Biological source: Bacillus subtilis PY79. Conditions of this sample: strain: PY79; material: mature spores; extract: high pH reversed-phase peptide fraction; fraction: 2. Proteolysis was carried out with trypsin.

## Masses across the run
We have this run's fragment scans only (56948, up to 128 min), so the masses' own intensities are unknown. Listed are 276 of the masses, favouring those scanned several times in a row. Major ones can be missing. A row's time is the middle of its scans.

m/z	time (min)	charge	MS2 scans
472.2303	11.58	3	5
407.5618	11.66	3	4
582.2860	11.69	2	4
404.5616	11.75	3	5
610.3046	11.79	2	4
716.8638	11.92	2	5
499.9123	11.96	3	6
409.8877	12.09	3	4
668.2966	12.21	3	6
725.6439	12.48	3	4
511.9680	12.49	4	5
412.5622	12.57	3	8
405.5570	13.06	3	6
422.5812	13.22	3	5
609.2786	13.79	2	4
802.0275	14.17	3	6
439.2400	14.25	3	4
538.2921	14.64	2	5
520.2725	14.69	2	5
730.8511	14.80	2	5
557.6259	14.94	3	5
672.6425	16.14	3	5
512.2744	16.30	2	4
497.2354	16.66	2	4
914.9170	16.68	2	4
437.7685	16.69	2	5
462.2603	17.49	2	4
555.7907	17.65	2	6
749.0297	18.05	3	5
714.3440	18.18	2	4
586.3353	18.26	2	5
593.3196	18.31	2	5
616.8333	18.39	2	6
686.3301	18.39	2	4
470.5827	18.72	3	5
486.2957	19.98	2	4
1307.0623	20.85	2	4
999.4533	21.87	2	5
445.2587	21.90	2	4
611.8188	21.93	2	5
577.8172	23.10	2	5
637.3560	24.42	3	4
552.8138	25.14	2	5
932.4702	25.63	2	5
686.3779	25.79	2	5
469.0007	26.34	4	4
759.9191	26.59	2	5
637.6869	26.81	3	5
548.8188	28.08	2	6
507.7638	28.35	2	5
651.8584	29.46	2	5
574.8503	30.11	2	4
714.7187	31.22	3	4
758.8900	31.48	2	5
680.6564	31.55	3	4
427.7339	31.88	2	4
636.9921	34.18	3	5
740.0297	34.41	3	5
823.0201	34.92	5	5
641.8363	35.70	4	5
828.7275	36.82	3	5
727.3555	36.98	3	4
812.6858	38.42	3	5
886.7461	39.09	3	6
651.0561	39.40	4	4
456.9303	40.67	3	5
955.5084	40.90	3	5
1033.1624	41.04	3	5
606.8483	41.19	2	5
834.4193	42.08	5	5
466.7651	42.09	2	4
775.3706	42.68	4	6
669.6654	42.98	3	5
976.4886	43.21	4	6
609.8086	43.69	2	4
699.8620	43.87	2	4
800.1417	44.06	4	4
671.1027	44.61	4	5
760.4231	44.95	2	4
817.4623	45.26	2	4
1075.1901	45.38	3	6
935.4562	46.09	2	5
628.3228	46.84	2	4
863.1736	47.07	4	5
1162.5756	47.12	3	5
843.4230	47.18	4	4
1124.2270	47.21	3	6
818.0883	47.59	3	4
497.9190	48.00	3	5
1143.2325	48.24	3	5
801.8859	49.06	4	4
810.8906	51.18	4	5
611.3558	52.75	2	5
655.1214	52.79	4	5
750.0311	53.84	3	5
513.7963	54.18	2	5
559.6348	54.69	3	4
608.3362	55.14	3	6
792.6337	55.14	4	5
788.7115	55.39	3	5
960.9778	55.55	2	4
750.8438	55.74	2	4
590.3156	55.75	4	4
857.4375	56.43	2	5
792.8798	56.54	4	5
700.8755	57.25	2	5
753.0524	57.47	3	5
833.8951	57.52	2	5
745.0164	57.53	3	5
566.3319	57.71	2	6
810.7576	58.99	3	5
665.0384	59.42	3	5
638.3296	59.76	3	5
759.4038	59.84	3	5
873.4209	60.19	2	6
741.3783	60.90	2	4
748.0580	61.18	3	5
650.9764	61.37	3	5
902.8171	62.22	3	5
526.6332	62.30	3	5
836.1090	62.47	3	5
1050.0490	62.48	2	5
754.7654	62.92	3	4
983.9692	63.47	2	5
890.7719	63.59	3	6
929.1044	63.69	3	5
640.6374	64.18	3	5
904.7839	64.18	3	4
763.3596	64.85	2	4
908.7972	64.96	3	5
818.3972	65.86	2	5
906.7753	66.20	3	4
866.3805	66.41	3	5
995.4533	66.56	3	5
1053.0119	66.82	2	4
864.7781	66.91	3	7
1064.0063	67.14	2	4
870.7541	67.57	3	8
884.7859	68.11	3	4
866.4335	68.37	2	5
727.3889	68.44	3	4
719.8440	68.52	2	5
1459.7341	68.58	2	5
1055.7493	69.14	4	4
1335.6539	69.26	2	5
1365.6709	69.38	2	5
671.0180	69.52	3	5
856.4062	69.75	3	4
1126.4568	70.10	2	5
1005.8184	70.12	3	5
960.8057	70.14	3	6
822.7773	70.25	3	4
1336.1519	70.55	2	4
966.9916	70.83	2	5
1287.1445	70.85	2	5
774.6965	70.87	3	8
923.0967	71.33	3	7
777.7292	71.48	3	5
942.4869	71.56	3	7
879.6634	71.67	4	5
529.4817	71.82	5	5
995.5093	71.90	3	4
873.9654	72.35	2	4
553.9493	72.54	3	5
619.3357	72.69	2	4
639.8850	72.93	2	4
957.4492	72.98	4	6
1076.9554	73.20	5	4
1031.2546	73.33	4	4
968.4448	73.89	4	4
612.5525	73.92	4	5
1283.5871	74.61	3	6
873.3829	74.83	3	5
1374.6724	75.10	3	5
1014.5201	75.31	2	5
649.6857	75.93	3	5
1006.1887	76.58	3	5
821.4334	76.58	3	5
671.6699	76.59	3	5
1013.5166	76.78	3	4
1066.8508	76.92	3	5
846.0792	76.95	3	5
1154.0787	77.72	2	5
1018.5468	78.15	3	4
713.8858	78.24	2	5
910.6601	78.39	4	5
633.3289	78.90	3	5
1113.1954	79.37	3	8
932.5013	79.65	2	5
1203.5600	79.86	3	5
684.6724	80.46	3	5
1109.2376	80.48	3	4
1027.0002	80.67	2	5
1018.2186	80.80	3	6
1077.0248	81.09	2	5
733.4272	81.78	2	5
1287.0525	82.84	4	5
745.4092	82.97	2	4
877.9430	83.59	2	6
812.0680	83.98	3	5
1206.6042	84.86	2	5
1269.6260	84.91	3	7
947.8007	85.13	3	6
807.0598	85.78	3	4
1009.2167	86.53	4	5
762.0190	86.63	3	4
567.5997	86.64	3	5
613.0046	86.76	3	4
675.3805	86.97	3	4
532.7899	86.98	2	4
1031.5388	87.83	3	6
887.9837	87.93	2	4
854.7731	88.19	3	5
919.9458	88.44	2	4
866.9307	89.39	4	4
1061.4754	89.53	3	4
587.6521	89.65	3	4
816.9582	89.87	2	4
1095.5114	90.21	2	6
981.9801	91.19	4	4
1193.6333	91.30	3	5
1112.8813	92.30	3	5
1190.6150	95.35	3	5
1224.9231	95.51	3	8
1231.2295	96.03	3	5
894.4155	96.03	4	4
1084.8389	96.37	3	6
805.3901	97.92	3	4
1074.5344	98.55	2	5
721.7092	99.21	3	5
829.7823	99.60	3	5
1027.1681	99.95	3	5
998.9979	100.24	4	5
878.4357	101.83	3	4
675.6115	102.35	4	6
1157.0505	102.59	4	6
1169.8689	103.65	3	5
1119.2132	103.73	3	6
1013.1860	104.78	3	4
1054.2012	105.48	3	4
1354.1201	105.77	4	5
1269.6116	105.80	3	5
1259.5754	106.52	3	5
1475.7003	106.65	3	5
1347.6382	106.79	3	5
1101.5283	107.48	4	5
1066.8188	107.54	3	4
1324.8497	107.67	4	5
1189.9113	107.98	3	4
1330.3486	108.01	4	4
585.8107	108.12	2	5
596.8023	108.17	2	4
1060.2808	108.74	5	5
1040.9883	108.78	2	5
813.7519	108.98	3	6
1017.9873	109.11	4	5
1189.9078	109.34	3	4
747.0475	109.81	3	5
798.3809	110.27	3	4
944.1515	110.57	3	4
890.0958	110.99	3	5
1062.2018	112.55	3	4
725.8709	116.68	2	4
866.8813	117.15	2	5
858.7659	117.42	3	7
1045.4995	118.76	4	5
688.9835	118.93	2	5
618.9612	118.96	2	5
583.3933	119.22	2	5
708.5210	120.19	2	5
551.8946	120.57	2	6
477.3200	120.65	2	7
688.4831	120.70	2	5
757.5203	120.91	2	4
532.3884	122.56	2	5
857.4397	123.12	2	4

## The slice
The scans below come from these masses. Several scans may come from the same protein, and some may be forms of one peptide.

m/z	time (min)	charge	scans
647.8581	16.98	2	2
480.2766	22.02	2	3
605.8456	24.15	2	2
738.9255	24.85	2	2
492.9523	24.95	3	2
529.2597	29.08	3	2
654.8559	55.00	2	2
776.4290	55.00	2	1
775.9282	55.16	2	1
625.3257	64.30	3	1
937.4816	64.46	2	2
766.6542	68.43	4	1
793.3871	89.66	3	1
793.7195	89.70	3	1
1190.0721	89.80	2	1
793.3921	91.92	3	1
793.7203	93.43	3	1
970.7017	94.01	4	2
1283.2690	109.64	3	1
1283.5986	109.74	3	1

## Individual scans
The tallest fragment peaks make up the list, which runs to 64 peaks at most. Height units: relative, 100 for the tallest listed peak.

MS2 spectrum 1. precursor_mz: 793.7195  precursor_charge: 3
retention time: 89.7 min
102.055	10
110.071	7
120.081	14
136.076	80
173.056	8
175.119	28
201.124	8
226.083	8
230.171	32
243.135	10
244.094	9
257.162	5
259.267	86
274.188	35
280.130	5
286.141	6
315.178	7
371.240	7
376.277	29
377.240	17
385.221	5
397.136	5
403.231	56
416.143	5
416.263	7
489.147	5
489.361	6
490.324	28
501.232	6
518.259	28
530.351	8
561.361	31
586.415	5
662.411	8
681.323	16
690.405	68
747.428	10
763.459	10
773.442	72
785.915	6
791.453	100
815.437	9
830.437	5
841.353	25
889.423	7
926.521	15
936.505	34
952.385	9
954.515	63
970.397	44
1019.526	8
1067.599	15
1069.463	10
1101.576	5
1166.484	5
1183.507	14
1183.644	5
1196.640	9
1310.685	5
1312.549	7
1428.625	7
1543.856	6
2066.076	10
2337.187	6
Peak assignments: 175.119 [y1 +R]; 274.188 [y2 +V]; 403.231 [y3 +E]; 518.259 [y4 +N[+0.9840]]; 681.323 [y5 +Y]; 841.353 [y6 +C[+57.0215]]; 970.397 [y7 +E]; 1069.463 [y8 +V]; 1183.507 [y9 +N]; 1312.549 [y10 +E]; 377.240 [b1 +[+229.1629]-F]; 490.324 [b2 +I]; 561.361 [b3 +A]; 690.405 [b4 +E]; 791.453 [b5 +T]; 954.515 [b6 +Y]; 1067.599 [b7 +L]; 1196.640 [b8 +E]; 1310.685 [b9 +N]; 257.162 [y2-NH3]; 385.221 [y3-H2O]; 501.232 [y4-NH3]; 952.385 [y7-H2O]; 1166.484 [y9-NH3]; 773.442 [b5-H2O]; 936.505 [b6-H2O]; 662.411 [a4]; 763.459 [a5]; 926.521 [a6]; 226.083 [int(EN-H2O)]; 243.135 [int(LE)]; 244.094 [int(EN)]; 102.055 [immonium E]; 120.081 [immonium F]; 136.076 [immonium Y]; 230.171 [cleaved tag]
Candidate sequences: {"[+229.1629]-FIAETYLENVEC[+57.0215]YN[+0.9840]EVR": "near certain, 99%"}
From: Purine nucleoside phosphorylase DeoD-type (deoD, O34925)

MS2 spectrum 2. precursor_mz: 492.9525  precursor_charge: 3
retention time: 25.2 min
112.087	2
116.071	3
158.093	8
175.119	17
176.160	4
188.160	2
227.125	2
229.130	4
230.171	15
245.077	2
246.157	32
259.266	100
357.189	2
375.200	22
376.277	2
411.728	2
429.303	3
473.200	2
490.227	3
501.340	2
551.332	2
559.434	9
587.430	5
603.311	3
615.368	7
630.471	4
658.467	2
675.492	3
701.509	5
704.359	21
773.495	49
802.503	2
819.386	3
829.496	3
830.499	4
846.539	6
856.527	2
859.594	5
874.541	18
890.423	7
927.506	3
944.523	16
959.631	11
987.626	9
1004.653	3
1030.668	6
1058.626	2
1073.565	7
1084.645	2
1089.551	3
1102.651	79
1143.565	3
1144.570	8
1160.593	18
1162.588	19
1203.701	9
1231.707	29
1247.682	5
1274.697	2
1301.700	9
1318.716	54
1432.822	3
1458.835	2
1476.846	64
Peak assignments: 175.119 [y1 +R]; 246.157 [y2 +A]; 375.200 [y3 +E]; 490.227 [y4 +D]; 603.311 [y5 +L]; 704.359 [y6 +T]; 819.386 [y7 +D]; 890.423 [y8 +A]; 587.430 [b1 +[+229.1629]-K[+229.1629]]; 658.467 [b2 +A]; 773.495 [b3 +D]; 874.541 [b4 +T]; 987.626 [b5 +L]; 1102.651 [b6 +D]; 1231.707 [b7 +E]; 158.093 [y1-NH3]; 229.130 [y2-NH3]; 357.189 [y3-H2O]; 473.200 [y4-NH3]; 856.527 [b4-H2O]; 1084.645 [b6-H2O]; 559.434 [a1]; 630.471 [a2]; 959.631 [a5]; 1203.701 [a7]; 1476.846 [prec]; 245.077 [int(DE)]; 112.087 [immonium R-NH3]; 230.171 [cleaved tag]
Candidate sequences: {"[+229.1629]-K[+229.1629]ADTLDEAR": "near certain, 99%"}
From: Pyrimidine-nucleoside phosphorylase (pdp, P39142)

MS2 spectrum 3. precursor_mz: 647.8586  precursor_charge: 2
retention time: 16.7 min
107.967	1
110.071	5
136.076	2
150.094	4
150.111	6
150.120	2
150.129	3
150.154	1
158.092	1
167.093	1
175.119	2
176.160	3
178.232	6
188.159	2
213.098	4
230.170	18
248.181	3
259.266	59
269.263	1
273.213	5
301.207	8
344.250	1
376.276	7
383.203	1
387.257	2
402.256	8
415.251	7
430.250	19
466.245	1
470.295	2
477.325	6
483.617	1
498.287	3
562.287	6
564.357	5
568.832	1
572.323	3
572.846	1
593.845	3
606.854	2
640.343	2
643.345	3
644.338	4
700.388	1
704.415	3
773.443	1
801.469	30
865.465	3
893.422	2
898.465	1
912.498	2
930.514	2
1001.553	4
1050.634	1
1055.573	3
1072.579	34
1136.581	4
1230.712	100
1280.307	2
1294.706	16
Peak assignments: 376.276 [y1 +K[+229.1629]]; 477.325 [y2 +T]; 564.357 [y3 +S]; 865.465 [y6 +PGM[+15.9949]]; 301.207 [b1 +[+229.1629]-A]; 430.250 [b2 +E]; 704.415 [y5-CH4SO]; 801.469 [y6-CH4SO]; 930.514 [y7-CH4SO]; 273.213 [a1]; 402.256 [a2]; 1294.706 [prec]; 230.170 [cleaved tag]
Candidate sequences: {"[+229.1629]-AEPGM[+15.9949]STK[+229.1629]": "very likely, 90%"}
From: Methionine aminopeptidase 2 (mapB, O34484)

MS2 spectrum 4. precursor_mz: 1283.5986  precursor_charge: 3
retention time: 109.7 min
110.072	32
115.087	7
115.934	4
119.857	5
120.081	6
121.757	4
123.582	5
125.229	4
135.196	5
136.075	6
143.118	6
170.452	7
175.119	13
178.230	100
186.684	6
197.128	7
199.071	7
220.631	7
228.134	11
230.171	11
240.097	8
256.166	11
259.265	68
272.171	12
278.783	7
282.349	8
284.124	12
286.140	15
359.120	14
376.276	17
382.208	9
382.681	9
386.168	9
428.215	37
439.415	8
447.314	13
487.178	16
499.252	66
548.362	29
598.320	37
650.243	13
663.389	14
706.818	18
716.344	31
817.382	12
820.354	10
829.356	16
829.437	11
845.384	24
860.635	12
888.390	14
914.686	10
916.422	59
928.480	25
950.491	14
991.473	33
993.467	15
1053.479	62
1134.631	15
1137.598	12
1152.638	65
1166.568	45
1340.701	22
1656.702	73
Peak assignments: 175.119 [y1 +R]; 1152.638 [y12]; 1340.701 [y14 +GM]; 716.344 [b5]; 845.384 [b6 +E]; 916.422 [b7 +A]; 1053.479 [b8 +H]; 1166.568 [b9 +L]; 706.818 [b11++ +MD]; 1656.702 [b13 +ED]; 1134.631 [y12-H2O]; 228.134 [int(GGL)]; 286.140 [int(GID)]; 359.120 [int(NDE)]; 110.072 [immonium H]; 120.081 [immonium F]; 136.075 [immonium Y]; 230.171 [cleaved tag]
Candidate sequences: {"[+229.1629]-EAGNDEAHLMDEDFVEALEYGMPPTGGLGIGIDR at M+1": "very likely, 90%"}
From: Lysine--tRNA ligase (lysS, P37477)

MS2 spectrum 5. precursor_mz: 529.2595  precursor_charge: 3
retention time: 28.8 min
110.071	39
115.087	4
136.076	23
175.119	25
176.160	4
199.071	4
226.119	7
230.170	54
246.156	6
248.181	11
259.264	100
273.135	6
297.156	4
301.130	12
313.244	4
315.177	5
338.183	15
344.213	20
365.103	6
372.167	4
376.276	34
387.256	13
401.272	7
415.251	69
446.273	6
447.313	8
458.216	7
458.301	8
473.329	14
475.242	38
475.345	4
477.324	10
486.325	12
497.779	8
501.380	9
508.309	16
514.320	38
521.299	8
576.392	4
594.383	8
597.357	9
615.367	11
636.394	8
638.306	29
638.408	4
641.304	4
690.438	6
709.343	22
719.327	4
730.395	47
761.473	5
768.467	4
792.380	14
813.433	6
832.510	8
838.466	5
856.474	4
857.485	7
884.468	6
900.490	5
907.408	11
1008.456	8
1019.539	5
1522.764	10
Peak assignments: 175.119 [y1 +R]; 338.183 [y2 +Y]; 475.242 [y3 +H]; 638.306 [y4 +Y]; 709.343 [y5 +A]; 344.213 [b1 +[+229.1629]-N]; 415.251 [b2 +A]; 514.320 [b3 +V]; 615.367 [b4 +T]; 730.395 [b5 +D]; 458.216 [y3-NH3]; 792.380 [y6-CH4SO]; 907.408 [y7-CH4SO]; 1008.456 [y8-CH4SO]; 597.357 [b4-H2O]; 813.433 [b6-CH4SO]; 884.468 [b7-CH4SO]; 387.256 [a2]; 486.325 [a3]; 273.135 [int(YH-CO)]; 301.130 [int(YH)]; 372.167 [int(AYH)]; 110.071 [immonium H]; 136.076 [immonium Y]; 230.170 [cleaved tag]
Candidate sequences: {"[+229.1629]-NAVTDM[+15.9949]AYHYR": "near certain, 99%"}
From: UV DNA damage endonuclease (uvsE, P45864)

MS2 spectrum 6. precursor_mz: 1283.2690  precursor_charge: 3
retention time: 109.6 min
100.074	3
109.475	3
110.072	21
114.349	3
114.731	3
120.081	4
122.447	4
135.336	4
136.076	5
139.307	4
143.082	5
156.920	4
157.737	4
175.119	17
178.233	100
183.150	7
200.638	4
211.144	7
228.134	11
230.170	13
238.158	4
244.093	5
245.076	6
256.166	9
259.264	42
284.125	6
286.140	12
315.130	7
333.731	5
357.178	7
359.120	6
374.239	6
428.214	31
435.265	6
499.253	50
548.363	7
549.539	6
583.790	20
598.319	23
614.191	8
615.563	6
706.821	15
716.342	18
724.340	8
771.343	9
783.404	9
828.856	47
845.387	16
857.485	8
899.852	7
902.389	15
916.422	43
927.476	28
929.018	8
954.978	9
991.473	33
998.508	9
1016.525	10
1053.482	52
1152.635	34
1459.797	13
Peak assignments: 175.119 [y1 +R]; 857.485 [y9]; 1152.635 [y12 +PPT]; 716.342 [b5]; 845.387 [b6 +E]; 916.422 [b7 +A]; 1053.482 [b8 +H]; 583.790 [b9++ +L]; 706.821 [b11++ +MD]; 771.343 [b12++ +E]; 828.856 [b13++ +D]; 902.389 [b14++ +F]; 228.134 [int(GGL)]; 286.140 [int(GID)]; 359.120 [int(NDE)]; 110.072 [immonium H]; 120.081 [immonium F]; 136.076 [immonium Y]; 230.170 [cleaved tag]
Candidate sequences: {"[+229.1629]-EAGNDEAHLMDEDFVEALEYGMPPTGGLGIGIDR": "very likely, 90%"}
From: Lysine--tRNA ligase (lysS, P37477)

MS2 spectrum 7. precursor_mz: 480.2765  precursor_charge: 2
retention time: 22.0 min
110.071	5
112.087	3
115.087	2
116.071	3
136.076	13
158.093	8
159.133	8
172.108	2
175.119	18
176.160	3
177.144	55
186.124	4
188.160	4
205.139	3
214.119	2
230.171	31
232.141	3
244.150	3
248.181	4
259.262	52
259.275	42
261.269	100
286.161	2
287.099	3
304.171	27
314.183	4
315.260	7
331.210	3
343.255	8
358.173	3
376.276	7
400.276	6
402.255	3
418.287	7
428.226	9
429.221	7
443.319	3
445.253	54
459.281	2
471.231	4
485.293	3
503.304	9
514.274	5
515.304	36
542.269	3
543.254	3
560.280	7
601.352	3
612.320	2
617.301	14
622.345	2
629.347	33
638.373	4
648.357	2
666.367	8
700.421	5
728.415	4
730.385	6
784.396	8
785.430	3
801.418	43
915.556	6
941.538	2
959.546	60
Peak assignments: 175.119 [y1 +R]; 232.141 [y2 +G]; 331.210 [y3 +V]; 445.253 [y4 +N]; 560.280 [y5 +N[+0.9840]]; 617.301 [y6 +G]; 343.255 [b1 +[+229.1629]-I]; 400.276 [b2 +G]; 515.304 [b3 +N[+0.9840]]; 629.347 [b4 +N]; 728.415 [b5 +V]; 785.430 [b6 +G]; 158.093 [y1-NH3]; 314.183 [y3-NH3]; 428.226 [y4-NH3]; 543.254 [y5-NH3]; 612.320 [b4-NH3]; 315.260 [a1]; 601.352 [a4]; 700.421 [a5]; 959.546 [prec]; 287.099 [int(GN[+0.9840]N)]; 112.087 [immonium R-NH3]; 230.171 [cleaved tag]
Candidate sequences: {"[+229.1629]-IGN[+0.9840]NVGR": "near certain, 99%"}
From: Pyrimidine-nucleoside phosphorylase (pdp, P39142)

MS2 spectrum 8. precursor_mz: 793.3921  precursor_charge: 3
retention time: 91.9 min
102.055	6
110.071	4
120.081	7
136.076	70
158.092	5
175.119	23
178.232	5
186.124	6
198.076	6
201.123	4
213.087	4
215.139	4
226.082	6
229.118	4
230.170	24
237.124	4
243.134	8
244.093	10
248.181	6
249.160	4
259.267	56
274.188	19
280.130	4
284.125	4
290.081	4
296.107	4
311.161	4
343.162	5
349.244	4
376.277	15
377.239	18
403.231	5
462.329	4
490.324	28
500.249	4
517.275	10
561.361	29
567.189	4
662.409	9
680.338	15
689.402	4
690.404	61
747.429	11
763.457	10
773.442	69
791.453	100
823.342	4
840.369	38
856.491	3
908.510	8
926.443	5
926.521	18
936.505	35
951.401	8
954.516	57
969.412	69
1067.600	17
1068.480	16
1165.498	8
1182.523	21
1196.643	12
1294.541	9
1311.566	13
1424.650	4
Against scan 1, this peptide measures about 0.98 Da lighter. Shared peaks include that scan's b4, b5, b6, b7, b8, y1, y2 and y3. Shifted by that mass: scan 1's y4 to 517.275, y5 to 680.338, y6 to 840.369, y7 to 969.412, y8 to 1068.480.
Peak assignments: 175.119 [y1 +R]; 274.188 [y2 +V]; 403.231 [y3 +E]; 517.275 [y4 +N]; 680.338 [y5 +Y]; 840.369 [y6 +C[+57.0215]]; 969.412 [y7 +E]; 1068.480 [y8 +V]; 1182.523 [y9 +N]; 1311.566 [y10 +E]; 1424.650 [y11 +L]; 377.239 [b1 +[+229.1629]-F]; 490.324 [b2 +I]; 561.361 [b3 +A]; 690.404 [b4 +E]; 791.453 [b5 +T]; 954.516 [b6 +Y]; 1067.600 [b7 +L]; 1196.643 [b8 +E]; 158.092 [y1-NH3]; 500.249 [y4-NH3]; 823.342 [y6-NH3]; 951.401 [y7-H2O]; 1165.498 [y9-NH3]; 1294.541 [y10-NH3]; 773.442 [b5-H2O]; 936.505 [b6-H2O]; 349.244 [a1]; 462.329 [a2]; 662.409 [a4]; 763.457 [a5]; 926.521 [a6]; 201.123 [int(VE-CO)]; 215.139 [int(LE-CO)]; 226.082 [int(EN-H2O)]; 229.118 [int(VE)]; 243.134 [int(LE)]; 244.093 [int(EN)]; 290.081 [int(EC[+57.0215])]; 343.162 [int(ENV)]; 567.189 [int(EC[+57.0215]YN)]; 102.055 [immonium E]; 120.081 [immonium F]; 136.076 [immonium Y]; 230.170 [cleaved tag]
Candidate sequences: {"[+229.1629]-FIAETYLENVEC[+57.0215]YNEVR": "near certain, 99%"}
From: Purine nucleoside phosphorylase DeoD-type (deoD, O34925)

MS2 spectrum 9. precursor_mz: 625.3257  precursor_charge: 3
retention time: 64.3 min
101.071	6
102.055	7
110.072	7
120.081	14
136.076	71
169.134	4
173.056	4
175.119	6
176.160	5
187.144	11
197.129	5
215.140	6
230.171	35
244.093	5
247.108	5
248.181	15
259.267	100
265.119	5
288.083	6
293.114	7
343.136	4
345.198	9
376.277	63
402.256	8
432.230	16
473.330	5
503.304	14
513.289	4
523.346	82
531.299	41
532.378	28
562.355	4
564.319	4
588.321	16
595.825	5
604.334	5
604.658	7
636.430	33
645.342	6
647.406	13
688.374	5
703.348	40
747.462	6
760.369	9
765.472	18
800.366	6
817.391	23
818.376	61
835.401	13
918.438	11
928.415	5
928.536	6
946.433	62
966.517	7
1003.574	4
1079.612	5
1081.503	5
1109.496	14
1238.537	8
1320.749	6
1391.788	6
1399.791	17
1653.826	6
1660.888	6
Peak assignments: 376.277 [y1 +K[+229.1629]]; 523.346 [y2 +F]; 636.430 [y3 +I]; 765.472 [y4 +E]; 928.536 [y5 +Y]; 345.198 [b1 +[+229.1629]-D]; 432.230 [b2 +S]; 531.299 [b3 +V]; 588.321 [b4 +G]; 703.348 [b5 +D]; 818.376 [b6 +D]; 946.433 [b7 +Q]; 1109.496 [b8 +Y]; 1238.537 [b9 +E]; 747.462 [y4-H2O]; 513.289 [b3-H2O]; 800.366 [b6-H2O]; 928.415 [b7-H2O]; 503.304 [a3]; 918.438 [a7]; 1081.503 [a8]; 173.056 [int(GD)]; 244.093 [int(DQ)]; 265.119 [int(YE-CO)]; 288.083 [int(GDD)]; 293.114 [int(YE)]; 101.071 [immonium Q]; 102.055 [immonium E]; 120.081 [immonium F]; 136.076 [immonium Y]; 230.171 [cleaved tag]
Candidate sequences: {"[+229.1629]-DSVGDDQYEIFK[+229.1629]": "near certain, 99%"}
From: Lysine--tRNA ligase (lysS, P37477)

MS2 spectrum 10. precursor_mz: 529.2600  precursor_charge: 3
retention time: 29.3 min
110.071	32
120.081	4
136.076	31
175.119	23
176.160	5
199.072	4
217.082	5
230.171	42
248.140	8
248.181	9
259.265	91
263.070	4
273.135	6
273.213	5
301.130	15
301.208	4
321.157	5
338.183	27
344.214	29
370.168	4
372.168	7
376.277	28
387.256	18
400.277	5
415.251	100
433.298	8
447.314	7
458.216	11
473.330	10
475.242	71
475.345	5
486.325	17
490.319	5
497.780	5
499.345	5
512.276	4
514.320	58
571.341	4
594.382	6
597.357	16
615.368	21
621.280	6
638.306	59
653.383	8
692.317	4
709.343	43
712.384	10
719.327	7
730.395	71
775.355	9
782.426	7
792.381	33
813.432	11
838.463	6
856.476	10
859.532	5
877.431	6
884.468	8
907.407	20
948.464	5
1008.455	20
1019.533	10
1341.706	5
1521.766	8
Same precursor as scan 5. The peaks in common include scan 5's b3, b4, b5, y1, y2, y3, y4 and y5.
Peak assignments: 175.119 [y1 +R]; 338.183 [y2 +Y]; 475.242 [y3 +H]; 638.306 [y4 +Y]; 709.343 [y5 +A]; 344.214 [b1 +[+229.1629]-N]; 415.251 [b2 +A]; 514.320 [b3 +V]; 615.368 [b4 +T]; 730.395 [b5 +D]; 877.431 [b6 +M[+15.9949]]; 948.464 [b7 +A]; 321.157 [y2-NH3]; 458.216 [y3-NH3]; 621.280 [y4-NH3]; 692.317 [y5-NH3]; 792.381 [y6-CH4SO]; 907.407 [y7-CH4SO]; 1008.455 [y8-CH4SO]; 597.357 [b4-H2O]; 712.384 [b5-H2O]; 813.432 [b6-CH4SO]; 884.468 [b7-CH4SO]; 387.256 [a2]; 486.325 [a3]; 199.072 [int(TD-H2O)]; 217.082 [int(TD)]; 263.070 [int(DM[+15.9949])]; 273.135 [int(YH-CO)]; 301.130 [int(YH)]; 372.168 [int(AYH)]; 110.071 [immonium H]; 136.076 [immonium Y]; 230.171 [cleaved tag]
Candidate sequences: {"[+229.1629]-NAVTDM[+15.9949]AYHYR": "near certain, 99%"}
From: UV DNA damage endonuclease (uvsE, P45864)

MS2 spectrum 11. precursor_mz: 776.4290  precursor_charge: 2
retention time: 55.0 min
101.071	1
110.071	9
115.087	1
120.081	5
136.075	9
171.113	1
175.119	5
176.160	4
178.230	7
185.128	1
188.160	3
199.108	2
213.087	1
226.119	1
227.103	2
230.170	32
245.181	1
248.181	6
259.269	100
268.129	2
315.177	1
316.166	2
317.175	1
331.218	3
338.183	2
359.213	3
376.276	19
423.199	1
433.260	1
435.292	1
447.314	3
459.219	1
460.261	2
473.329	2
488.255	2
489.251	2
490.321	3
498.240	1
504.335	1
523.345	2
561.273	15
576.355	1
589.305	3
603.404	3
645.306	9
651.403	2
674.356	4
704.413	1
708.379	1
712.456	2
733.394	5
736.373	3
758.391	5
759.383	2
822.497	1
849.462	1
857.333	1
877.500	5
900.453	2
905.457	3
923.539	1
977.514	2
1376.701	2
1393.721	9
Peak assignments: 376.276 [y1 +K[+229.1629]]; 504.335 [y2 +Q]; 651.403 [y3 +F]; 877.500 [y5 +PE]; 359.213 [b1 +[+229.1629]-E]; 561.273 [b3 +SD]; 674.356 [b4 +L]; 900.453 [b6 +PE]; 331.218 [a1]; 101.071 [immonium Q]; 120.081 [immonium F]; 230.170 [cleaved tag]
Candidate sequences: {"[+229.1629]-ESDLPEFQK[+229.1629] at M+1": "near certain, 99%"}
From: Uncharacterized protein YrkN (yrkN, P54441)

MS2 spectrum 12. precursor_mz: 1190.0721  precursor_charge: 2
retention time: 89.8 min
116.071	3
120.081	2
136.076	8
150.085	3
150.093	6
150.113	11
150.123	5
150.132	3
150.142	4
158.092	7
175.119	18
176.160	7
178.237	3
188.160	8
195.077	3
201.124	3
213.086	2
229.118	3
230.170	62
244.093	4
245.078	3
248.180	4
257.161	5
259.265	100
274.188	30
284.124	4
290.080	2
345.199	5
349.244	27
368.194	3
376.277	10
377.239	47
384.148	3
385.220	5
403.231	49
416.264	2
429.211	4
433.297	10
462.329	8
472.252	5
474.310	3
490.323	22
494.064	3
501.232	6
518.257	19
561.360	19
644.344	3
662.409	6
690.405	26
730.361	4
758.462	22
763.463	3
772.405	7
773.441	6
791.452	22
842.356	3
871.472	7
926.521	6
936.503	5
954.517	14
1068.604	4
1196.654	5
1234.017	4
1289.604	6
Same neutral mass as scan 1, at another charge and at about the same time. Recurring here: that scan's b3, b4, b5, b6, y1, y2, y3 and y4.
Peak assignments: 175.119 [y1 +R]; 274.188 [y2 +V]; 403.231 [y3 +E]; 518.257 [y4 +N[+0.9840]]; 377.239 [b1 +[+229.1629]-F]; 490.323 [b2 +I]; 561.360 [b3 +A]; 690.405 [b4 +E]; 791.452 [b5 +T]; 954.517 [b6 +Y]; 158.092 [y1-NH3]; 257.161 [y2-NH3]; 385.220 [y3-H2O]; 501.232 [y4-NH3]; 773.441 [b5-H2O]; 936.503 [b6-H2O]; 349.244 [a1]; 462.329 [a2]; 662.409 [a4]; 926.521 [a6]; 201.124 [int(VE-CO)]; 229.118 [int(VE)]; 244.093 [int(EN)]; 245.078 [int(N[+0.9840]E)]; 290.080 [int(EC[+57.0215])]; 120.081 [immonium F]; 136.076 [immonium Y]; 230.170 [cleaved tag]
Candidate sequences: {"[+229.1629]-FIAETYLENVEC[+57.0215]YN[+0.9840]EVR": "very likely, 90%"}
From: Purine nucleoside phosphorylase DeoD-type (deoD, O34925)

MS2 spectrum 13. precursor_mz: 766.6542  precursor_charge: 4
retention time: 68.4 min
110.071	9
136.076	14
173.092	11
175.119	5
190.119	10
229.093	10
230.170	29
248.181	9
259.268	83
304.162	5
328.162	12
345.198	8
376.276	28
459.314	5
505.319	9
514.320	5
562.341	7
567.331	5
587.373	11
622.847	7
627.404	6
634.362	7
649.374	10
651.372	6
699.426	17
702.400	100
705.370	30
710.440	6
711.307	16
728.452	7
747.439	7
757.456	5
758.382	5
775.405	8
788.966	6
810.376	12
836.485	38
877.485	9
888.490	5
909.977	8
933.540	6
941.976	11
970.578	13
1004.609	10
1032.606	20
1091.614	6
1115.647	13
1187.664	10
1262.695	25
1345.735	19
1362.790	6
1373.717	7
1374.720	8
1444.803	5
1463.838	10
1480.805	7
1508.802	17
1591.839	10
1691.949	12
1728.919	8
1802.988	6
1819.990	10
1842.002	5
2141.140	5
Peak assignments: 376.276 [y1 +K[+229.1629]]; 505.319 [y2 +E]; 634.362 [y3 +E]; 747.439 [y4 +L]; 1362.790 [y7 +K[+229.1629]EE]; 1463.838 [y8 +T]; 788.966 [y9++ +L]; 1691.949 [y10 +D]; 2141.140 [y14]; 711.307 [b6]; 810.376 [b7 +V]; 1802.988 [y11-NH3]; 110.071 [immonium H]; 136.076 [immonium Y]; 230.170 [cleaved tag]
Candidate sequences: {"THQSQEVISAYQDLTK[+229.1629]EELEEK[+229.1629]": "near certain, 99%"}
From: Lysine--tRNA ligase (lysS, P37477)

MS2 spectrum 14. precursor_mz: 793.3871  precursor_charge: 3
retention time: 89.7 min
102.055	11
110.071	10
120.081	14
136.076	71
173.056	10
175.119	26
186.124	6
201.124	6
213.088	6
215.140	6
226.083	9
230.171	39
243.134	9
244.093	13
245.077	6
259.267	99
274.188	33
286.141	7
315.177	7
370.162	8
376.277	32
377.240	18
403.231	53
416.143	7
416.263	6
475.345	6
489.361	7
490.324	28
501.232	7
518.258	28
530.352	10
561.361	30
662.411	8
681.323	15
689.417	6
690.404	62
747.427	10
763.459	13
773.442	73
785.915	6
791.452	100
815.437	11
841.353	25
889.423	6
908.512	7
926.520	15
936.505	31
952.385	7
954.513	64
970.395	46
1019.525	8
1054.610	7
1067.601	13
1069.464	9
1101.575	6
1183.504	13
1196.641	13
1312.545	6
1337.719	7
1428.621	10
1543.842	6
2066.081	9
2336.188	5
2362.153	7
Same precursor as scan 8, but 2 min earlier. The peaks in common include that scan's b4, b5, b6, b7, b8, y1, y2 and y3.
Peak assignments: 175.119 [y1 +R]; 274.188 [y2 +V]; 403.231 [y3 +E]; 377.240 [b1 +[+229.1629]-F]; 490.324 [b2 +I]; 561.361 [b3 +A]; 690.404 [b4 +E]; 791.452 [b5 +T]; 954.513 [b6 +Y]; 1067.601 [b7 +L]; 1196.641 [b8 +E]; 952.385 [y7-NH3]; 773.442 [b5-H2O]; 936.505 [b6-H2O]; 662.411 [a4]; 763.459 [a5]; 926.520 [a6]; 215.140 [int(LE-CO)]; 226.083 [int(EN-H2O)]; 243.134 [int(LE)]; 244.093 [int(EN)]; 102.055 [immonium E]; 120.081 [immonium F]; 136.076 [immonium Y]; 230.171 [cleaved tag]
Candidate sequences: {"[+229.1629]-FIAETYLENVEC[+57.0215]YNEVR": "near certain, 99%"}
From: Purine nucleoside phosphorylase DeoD-type (deoD, O34925)

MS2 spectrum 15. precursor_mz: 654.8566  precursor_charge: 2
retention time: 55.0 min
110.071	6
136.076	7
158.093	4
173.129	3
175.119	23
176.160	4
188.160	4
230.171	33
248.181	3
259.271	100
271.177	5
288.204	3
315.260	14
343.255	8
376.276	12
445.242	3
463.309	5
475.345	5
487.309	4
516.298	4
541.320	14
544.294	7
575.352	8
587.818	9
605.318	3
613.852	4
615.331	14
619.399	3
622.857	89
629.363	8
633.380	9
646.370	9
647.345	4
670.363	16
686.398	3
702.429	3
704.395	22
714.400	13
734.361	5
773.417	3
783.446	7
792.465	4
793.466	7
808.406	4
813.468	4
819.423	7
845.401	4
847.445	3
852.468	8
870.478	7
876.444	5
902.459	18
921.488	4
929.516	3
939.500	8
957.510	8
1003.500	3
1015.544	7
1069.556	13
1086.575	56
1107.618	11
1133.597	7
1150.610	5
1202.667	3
Peak assignments: 175.119 [y1 +R]; 288.204 [y2 +I]; 575.352 [y5 +LSS]; 704.395 [y6 +E]; 819.423 [y7 +D]; 343.255 [b1 +[+229.1629]-L]; 605.318 [b3 +M[+15.9949]D]; 734.361 [b4 +E]; 847.445 [b5 +L]; 158.093 [y1-NH3]; 271.177 [y2-NH3]; 445.242 [y4-NH3]; 902.459 [y8-CH4SO]; 541.320 [b3-CH4SO]; 670.363 [b4-CH4SO]; 783.446 [b5-CH4SO]; 870.478 [b6-CH4SO]; 957.510 [b7-CH4SO]; 1003.500 [b7-H2O]; 315.260 [a1]; 622.857 [prec-CH4SO++]; 230.171 [cleaved tag]
Candidate sequences: {"[+229.1629]-LM[+15.9949]DELSSIR": "near certain, 99%"}
From: UV DNA damage endonuclease (uvsE, P45864)
Apparently also in the isolation window: [+229.1629]-AGGEAVVVQGDVTK[+229.1629]EEDVK[+229.1629] (4+), giving 376.276 [y1]; 475.345 [y2]; 544.294 [b4]; 615.331 [b5]; 714.400 [b6]; 813.468 [b7]

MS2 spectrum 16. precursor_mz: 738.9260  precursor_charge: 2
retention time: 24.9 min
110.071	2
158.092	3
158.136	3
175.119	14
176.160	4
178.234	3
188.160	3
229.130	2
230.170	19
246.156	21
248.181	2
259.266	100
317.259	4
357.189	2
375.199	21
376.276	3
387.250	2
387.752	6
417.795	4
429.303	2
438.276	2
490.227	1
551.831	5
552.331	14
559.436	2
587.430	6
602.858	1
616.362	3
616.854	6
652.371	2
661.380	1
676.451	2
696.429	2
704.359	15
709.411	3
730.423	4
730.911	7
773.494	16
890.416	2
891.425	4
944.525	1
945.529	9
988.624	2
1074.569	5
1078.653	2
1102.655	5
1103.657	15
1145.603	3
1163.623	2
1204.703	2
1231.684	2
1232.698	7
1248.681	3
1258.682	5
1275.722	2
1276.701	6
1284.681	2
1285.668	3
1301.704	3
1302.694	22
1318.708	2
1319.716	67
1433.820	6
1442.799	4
Same neutral mass as scan 2, at another charge and at about the same time. The peaks in common include that scan's b3, b6, y1, y2, y3, y4, y6 and y8.
Peak assignments: 175.119 [y1 +R]; 246.156 [y2 +A]; 375.199 [y3 +E]; 490.227 [y4 +D]; 704.359 [y6 +TL]; 890.416 [y8 +AD]; 587.430 [b1 +[+229.1629]-K[+229.1629]]; 773.494 [b3 +AD]; 1102.655 [b6 +TLD]; 551.831 [b6++]; 158.092 [y1-NH3]; 229.130 [y2-NH3]; 357.189 [y3-H2O]; 559.436 [a1]; 230.170 [cleaved tag]
Candidate sequences: {"[+229.1629]-K[+229.1629]ADTLDEAR": "near certain, 99%"}
From: Pyrimidine-nucleoside phosphorylase (pdp, P39142)

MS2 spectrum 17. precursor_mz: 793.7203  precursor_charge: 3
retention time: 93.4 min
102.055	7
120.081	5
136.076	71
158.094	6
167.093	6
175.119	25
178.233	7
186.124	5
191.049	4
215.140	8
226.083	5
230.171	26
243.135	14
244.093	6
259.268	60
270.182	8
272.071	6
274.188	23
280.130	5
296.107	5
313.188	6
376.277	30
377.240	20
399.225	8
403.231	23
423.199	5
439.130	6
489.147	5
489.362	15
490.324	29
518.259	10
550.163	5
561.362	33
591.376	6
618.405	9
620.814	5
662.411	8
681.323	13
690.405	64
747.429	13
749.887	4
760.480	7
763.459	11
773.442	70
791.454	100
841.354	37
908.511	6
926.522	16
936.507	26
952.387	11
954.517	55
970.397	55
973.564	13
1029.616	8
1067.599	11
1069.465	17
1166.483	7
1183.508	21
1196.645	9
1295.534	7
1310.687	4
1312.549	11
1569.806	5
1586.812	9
Same precursor as scan 1, but 4 min later. Recurring here: that scan's y3, y4, y5, y6, y7, y8, y9 and y10.
Peak assignments: 175.119 [y1 +R]; 274.188 [y2 +V]; 403.231 [y3 +E]; 518.259 [y4 +N[+0.9840]]; 681.323 [y5 +Y]; 841.354 [y6 +C[+57.0215]]; 970.397 [y7 +E]; 1069.465 [y8 +V]; 1183.508 [y9 +N]; 1312.549 [y10 +E]; 377.240 [b1 +[+229.1629]-F]; 490.324 [b2 +I]; 561.362 [b3 +A]; 690.405 [b4 +E]; 791.454 [b5 +T]; 954.517 [b6 +Y]; 1067.599 [b7 +L]; 1196.645 [b8 +E]; 1310.687 [b9 +N]; 158.094 [y1-NH3]; 952.387 [y7-H2O]; 1166.483 [y9-NH3]; 1295.534 [y10-NH3]; 773.442 [b5-H2O]; 936.507 [b6-H2O]; 662.411 [a4]; 763.459 [a5]; 926.522 [a6]; 215.140 [int(LE-CO)]; 226.083 [int(EN-H2O)]; 243.135 [int(LE)]; 244.093 [int(EN)]; 439.130 [int(C[+57.0215]YN[+0.9840])]; 102.055 [immonium E]; 120.081 [immonium F]; 136.076 [immonium Y]; 230.171 [cleaved tag]
Candidate sequences: {"[+229.1629]-FIAETYLENVEC[+57.0215]YN[+0.9840]EVR": "near certain, 99%"}
From: Purine nucleoside phosphorylase DeoD-type (deoD, O34925)

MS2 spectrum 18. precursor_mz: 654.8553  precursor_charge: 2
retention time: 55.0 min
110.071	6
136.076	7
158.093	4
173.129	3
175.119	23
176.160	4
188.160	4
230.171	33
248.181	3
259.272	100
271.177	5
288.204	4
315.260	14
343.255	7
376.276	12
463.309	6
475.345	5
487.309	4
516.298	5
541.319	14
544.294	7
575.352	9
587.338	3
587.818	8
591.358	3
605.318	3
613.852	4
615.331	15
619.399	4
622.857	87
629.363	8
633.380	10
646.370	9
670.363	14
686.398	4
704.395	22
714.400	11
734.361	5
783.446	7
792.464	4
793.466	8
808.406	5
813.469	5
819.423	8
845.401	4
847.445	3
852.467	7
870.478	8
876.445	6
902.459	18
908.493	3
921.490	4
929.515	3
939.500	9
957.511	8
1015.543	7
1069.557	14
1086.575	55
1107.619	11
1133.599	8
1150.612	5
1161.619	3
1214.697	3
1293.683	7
Same precursor as scan 15 and at about the same time. The peaks in common include that scan's b3, b4, b5, y1, y2, y5, y6 and y7.
Peak assignments: 175.119 [y1 +R]; 288.204 [y2 +I]; 575.352 [y5 +LSS]; 704.395 [y6 +E]; 819.423 [y7 +D]; 343.255 [b1 +[+229.1629]-L]; 605.318 [b3 +M[+15.9949]D]; 734.361 [b4 +E]; 847.445 [b5 +L]; 158.093 [y1-NH3]; 271.177 [y2-NH3]; 902.459 [y8-CH4SO]; 541.319 [b3-CH4SO]; 670.363 [b4-CH4SO]; 783.446 [b5-CH4SO]; 870.478 [b6-CH4SO]; 957.511 [b7-CH4SO]; 315.260 [a1]; 622.857 [prec-CH4SO++]; 230.171 [cleaved tag]
Candidate sequences: {"[+229.1629]-LM[+15.9949]DELSSIR": "near certain, 99%"}
From: UV DNA damage endonuclease (uvsE, P45864)
Apparently also in the isolation window: [+229.1629]-AGGEAVVVQGDVTK[+229.1629]EEDVK[+229.1629] (4+), giving 376.276 [y1]; 475.345 [y2]; 544.294 [b4]; 615.331 [b5]; 714.400 [b6]; 813.469 [b7]

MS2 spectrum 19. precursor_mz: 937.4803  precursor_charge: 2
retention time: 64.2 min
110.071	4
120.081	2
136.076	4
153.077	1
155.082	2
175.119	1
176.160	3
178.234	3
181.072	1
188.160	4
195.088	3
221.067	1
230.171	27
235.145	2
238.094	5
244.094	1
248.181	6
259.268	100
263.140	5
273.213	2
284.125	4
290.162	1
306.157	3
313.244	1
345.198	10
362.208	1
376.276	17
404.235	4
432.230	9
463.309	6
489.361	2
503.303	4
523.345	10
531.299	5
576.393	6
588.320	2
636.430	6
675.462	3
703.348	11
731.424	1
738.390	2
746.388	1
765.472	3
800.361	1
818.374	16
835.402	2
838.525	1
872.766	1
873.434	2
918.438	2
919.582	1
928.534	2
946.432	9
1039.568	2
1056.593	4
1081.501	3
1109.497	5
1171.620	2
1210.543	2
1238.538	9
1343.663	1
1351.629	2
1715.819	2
The same neutral mass as scan 9, in a different charge state and at about the same time. The peaks in common include that scan's b7, b8, b9, y1, y2, y3, y4 and y5.
Peak assignments: 376.276 [y1 +K[+229.1629]]; 523.345 [y2 +F]; 636.430 [y3 +I]; 765.472 [y4 +E]; 928.534 [y5 +Y]; 1056.593 [y6 +Q]; 1171.620 [y7 +D]; 1343.663 [y9 +GD]; 345.198 [b1 +[+229.1629]-D]; 432.230 [b2 +S]; 531.299 [b3 +V]; 588.320 [b4 +G]; 703.348 [b5 +D]; 818.374 [b6 +D]; 946.432 [b7 +Q]; 1109.497 [b8 +Y]; 1238.538 [b9 +E]; 1351.629 [b10 +I]; 1039.568 [y6-NH3]; 800.361 [b6-H2O]; 404.235 [a2]; 503.303 [a3]; 918.438 [a7]; 1081.501 [a8]; 1210.543 [a9]; 120.081 [immonium F]; 136.076 [immonium Y]; 230.171 [cleaved tag]
Candidate sequences: {"[+229.1629]-DSVGDDQYEIFK[+229.1629]": "near certain, 99%"}
From: Lysine--tRNA ligase (lysS, P37477)

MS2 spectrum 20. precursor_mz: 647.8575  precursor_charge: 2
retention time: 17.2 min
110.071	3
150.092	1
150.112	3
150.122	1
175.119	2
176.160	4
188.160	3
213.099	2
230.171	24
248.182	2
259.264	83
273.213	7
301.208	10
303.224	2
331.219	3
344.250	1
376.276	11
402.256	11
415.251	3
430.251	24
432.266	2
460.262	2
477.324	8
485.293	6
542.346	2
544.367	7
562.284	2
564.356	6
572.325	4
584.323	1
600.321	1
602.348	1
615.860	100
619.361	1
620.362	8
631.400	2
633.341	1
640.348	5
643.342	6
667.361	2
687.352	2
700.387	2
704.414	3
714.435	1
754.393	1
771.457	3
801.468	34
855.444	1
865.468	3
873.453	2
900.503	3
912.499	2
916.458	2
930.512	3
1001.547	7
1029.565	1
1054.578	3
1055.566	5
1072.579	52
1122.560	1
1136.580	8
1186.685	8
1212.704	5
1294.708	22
The same precursor as scan 3. Recurring here: that scan's b1, b2, y1, y2, y3 and y6.
Peak assignments: 376.276 [y1 +K[+229.1629]]; 477.324 [y2 +T]; 564.356 [y3 +S]; 865.468 [y6 +PGM[+15.9949]]; 301.208 [b1 +[+229.1629]-A]; 430.251 [b2 +E]; 584.323 [b4 +PG]; 704.414 [y5-CH4SO]; 801.468 [y6-CH4SO]; 930.512 [y7-CH4SO]; 667.361 [b5-CH4SO]; 754.393 [b6-CH4SO]; 855.444 [b7-CH4SO]; 273.213 [a1]; 402.256 [a2]; 615.860 [prec-CH4SO++]; 1294.708 [prec]; 230.171 [cleaved tag]
Candidate sequences: {"[+229.1629]-AEPGM[+15.9949]STK[+229.1629]": "very likely, 90%"}
From: Methionine aminopeptidase 2 (mapB, O34484)

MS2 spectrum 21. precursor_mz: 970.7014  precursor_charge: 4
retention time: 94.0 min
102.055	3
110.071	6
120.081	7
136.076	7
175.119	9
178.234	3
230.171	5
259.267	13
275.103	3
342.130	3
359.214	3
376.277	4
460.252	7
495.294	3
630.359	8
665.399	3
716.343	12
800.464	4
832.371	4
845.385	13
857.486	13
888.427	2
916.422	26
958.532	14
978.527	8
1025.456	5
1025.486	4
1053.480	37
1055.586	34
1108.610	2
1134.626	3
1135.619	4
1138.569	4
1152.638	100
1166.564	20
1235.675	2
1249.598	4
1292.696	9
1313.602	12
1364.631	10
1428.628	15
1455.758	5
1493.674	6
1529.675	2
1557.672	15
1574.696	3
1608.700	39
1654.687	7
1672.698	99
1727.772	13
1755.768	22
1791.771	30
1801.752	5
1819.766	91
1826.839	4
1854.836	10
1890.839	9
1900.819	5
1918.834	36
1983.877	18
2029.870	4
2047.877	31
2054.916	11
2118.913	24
Relative to scan 6, the neutral mass is about 31.99 Da heavier. Recurring here: scan 6's b5, b6, b7, b8, y1, y9 and y12.
Peak assignments: 175.119 [y1 +R]; 460.252 [y4 +GID]; 630.359 [y6 +GI]; 800.464 [y8 +GL]; 857.486 [y9 +G]; 958.532 [y10 +T]; 1055.586 [y11 +P]; 1152.638 [y12 +P]; 359.214 [b1 +[+229.1629]-E]; 716.343 [b5]; 845.385 [b6 +E]; 916.422 [b7 +A]; 1053.480 [b8 +H]; 1166.564 [b9 +L]; 1313.602 [b10 +M[+15.9949]]; 1428.628 [b11 +D]; 1557.672 [b12 +E]; 1672.698 [b13 +D]; 1819.766 [b14 +F]; 1918.834 [b15 +V]; 2047.877 [b16 +E]; 2118.913 [b17 +A]; 1134.626 [y12-H2O]; 1135.619 [y12-NH3]; 1235.675 [y13-CH4SO]; 1292.696 [y14-CH4SO]; 1455.758 [y15-CH4SO]; 1249.598 [b10-CH4SO]; 1364.631 [b11-CH4SO]; 1493.674 [b12-CH4SO]; 1608.700 [b13-CH4SO]; 1654.687 [b13-H2O]; 1755.768 [b14-CH4SO]; 1801.752 [b14-H2O]; 1854.836 [b15-CH4SO]; 1900.819 [b15-H2O]; 1983.877 [b16-CH4SO]; 2029.870 [b16-H2O]; 2054.916 [b17-CH4SO]; 888.427 [a7]; 1025.486 [a8]; 1138.569 [a9]; 1529.675 [a12]; 1791.771 [a14]; 1890.839 [a15]; 102.055 [immonium E]; 110.071 [immonium H]; 120.081 [immonium F]; 136.076 [immonium Y]; 230.171 [cleaved tag]
Candidate sequences: {"[+229.1629]-EAGNDEAHLM[+15.9949]DEDFVEALEYGM[+15.9949]PPTGGLGIGIDR": "near certain, 99%"}
From: Lysine--tRNA ligase (lysS, P37477)

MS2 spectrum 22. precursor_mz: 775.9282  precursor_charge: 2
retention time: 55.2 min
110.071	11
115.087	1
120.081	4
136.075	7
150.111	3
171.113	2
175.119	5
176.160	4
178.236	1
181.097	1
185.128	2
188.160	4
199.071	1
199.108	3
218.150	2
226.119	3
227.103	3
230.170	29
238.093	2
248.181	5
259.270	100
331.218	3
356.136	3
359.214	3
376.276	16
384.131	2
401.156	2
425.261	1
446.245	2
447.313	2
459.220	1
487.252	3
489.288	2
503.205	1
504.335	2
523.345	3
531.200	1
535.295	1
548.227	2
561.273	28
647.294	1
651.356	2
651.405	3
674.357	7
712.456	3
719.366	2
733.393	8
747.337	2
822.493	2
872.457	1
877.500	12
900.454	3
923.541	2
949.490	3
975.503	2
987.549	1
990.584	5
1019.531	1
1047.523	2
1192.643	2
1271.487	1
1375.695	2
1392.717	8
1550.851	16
Peak assignments: 376.276 [y1 +K[+229.1629]]; 504.335 [y2 +Q]; 651.405 [y3 +F]; 877.500 [y5 +PE]; 990.584 [y6 +L]; 1192.643 [y8 +SD]; 359.214 [b1 +[+229.1629]-E]; 446.245 [b2 +S]; 561.273 [b3 +D]; 674.357 [b4 +L]; 900.454 [b6 +PE]; 1047.523 [b7 +F]; 331.218 [a1]; 872.457 [a6]; 1019.531 [a7]; 1550.851 [prec]; 120.081 [immonium F]; 230.170 [cleaved tag]
Candidate sequences: {"[+229.1629]-ESDLPEFQK[+229.1629]": "near certain, 99%"}
From: Uncharacterized protein YrkN (yrkN, P54441)

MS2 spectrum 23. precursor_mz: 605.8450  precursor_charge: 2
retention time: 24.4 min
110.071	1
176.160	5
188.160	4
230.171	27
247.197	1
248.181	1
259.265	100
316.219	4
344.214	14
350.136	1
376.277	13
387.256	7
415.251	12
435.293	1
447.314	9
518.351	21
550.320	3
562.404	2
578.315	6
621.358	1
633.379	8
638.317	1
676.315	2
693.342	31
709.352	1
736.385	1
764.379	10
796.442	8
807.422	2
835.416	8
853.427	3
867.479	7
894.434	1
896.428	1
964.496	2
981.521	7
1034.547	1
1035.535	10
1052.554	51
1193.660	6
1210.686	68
Peak assignments: 376.277 [y1 +K[+229.1629]]; 447.314 [y2 +A]; 518.351 [y3 +A]; 633.379 [y4 +D]; 796.442 [y5 +Y]; 867.479 [y6 +A]; 344.214 [b1 +[+229.1629]-N]; 415.251 [b2 +A]; 578.315 [b3 +Y]; 693.342 [b4 +D]; 764.379 [b5 +A]; 835.416 [b6 +A]; 676.315 [b4-NH3]; 316.219 [a1]; 387.256 [a2]; 550.320 [a3]; 736.385 [a5]; 807.422 [a6]; 1210.686 [prec]; 350.136 [int(AYD)]; 230.171 [cleaved tag]
Candidate sequences: {"[+229.1629]-NAYDAAK[+229.1629]": "near certain, 99%"}
From: Purine nucleoside phosphorylase DeoD-type (deoD, O34925)

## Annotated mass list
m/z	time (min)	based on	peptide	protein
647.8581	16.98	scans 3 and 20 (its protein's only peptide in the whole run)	[+229.1629]-AEPGM[+15.9949]STK[+229.1629]	mapB (rests on one peptide)
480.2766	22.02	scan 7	[+229.1629]-IGN[+0.9840]NVGR	pdp
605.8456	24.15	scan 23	[+229.1629]-NAYDAAK[+229.1629]	deoD
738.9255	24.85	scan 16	[+229.1629]-K[+229.1629]ADTLDEAR	pdp
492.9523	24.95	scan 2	[+229.1629]-K[+229.1629]ADTLDEAR	pdp
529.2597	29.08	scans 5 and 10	[+229.1629]-NAVTDM[+15.9949]AYHYR	uvsE
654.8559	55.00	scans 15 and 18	[+229.1629]-LM[+15.9949]DELSSIR	uvsE
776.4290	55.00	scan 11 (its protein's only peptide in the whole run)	[+229.1629]-ESDLPEFQK[+229.1629] at M+1	yrkN (rests on one peptide)
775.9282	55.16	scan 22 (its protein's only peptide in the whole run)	[+229.1629]-ESDLPEFQK[+229.1629]	yrkN (rests on one peptide)
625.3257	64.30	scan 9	[+229.1629]-DSVGDDQYEIFK[+229.1629]	lysS
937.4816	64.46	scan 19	[+229.1629]-DSVGDDQYEIFK[+229.1629]	lysS
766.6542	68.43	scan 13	THQSQEVISAYQDLTK[+229.1629]EELEEK[+229.1629]	lysS
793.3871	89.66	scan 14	[+229.1629]-FIAETYLENVEC[+57.0215]YNEVR	deoD
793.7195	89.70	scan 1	[+229.1629]-FIAETYLENVEC[+57.0215]YN[+0.9840]EVR	deoD
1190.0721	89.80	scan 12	[+229.1629]-FIAETYLENVEC[+57.0215]YN[+0.9840]EVR	deoD
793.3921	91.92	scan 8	[+229.1629]-FIAETYLENVEC[+57.0215]YNEVR	deoD
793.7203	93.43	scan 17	[+229.1629]-FIAETYLENVEC[+57.0215]YN[+0.9840]EVR	deoD
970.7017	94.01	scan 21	[+229.1629]-EAGNDEAHLM[+15.9949]DEDFVEALEYGM[+15.9949]PPTGGLGIGIDR	lysS
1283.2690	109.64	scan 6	[+229.1629]-EAGNDEAHLMDEDFVEALEYGMPPTGGLGIGIDR	lysS
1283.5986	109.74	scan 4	[+229.1629]-EAGNDEAHLMDEDFVEALEYGMPPTGGLGIGIDR at M+1	lysS

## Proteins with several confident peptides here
- Scans 1, 8, 12, 14, 17 and 23: 2 peptides of Purine nucleoside phosphorylase DeoD-type (deoD, O34925). These scans cover residues 27-43 and 136-142 of its 233 residues.
- Scans 2, 7 and 16: 2 peptides of Pyrimidine-nucleoside phosphorylase (pdp, P39142). These scans cover residues 224-230 and 285-293 of its 433 residues.
- Scans 4, 6, 9, 13, 19 and 21: 3 peptides of Lysine--tRNA ligase (lysS, P37477). These scans cover residues 40-61, 99-110 and 443-476 of its 499 residues.
- Scans 5, 10, 15 and 18: 2 peptides of UV DNA damage endonuclease (uvsE, P45864). These scans cover residues 127-137 and 298-306 of its 320 residues.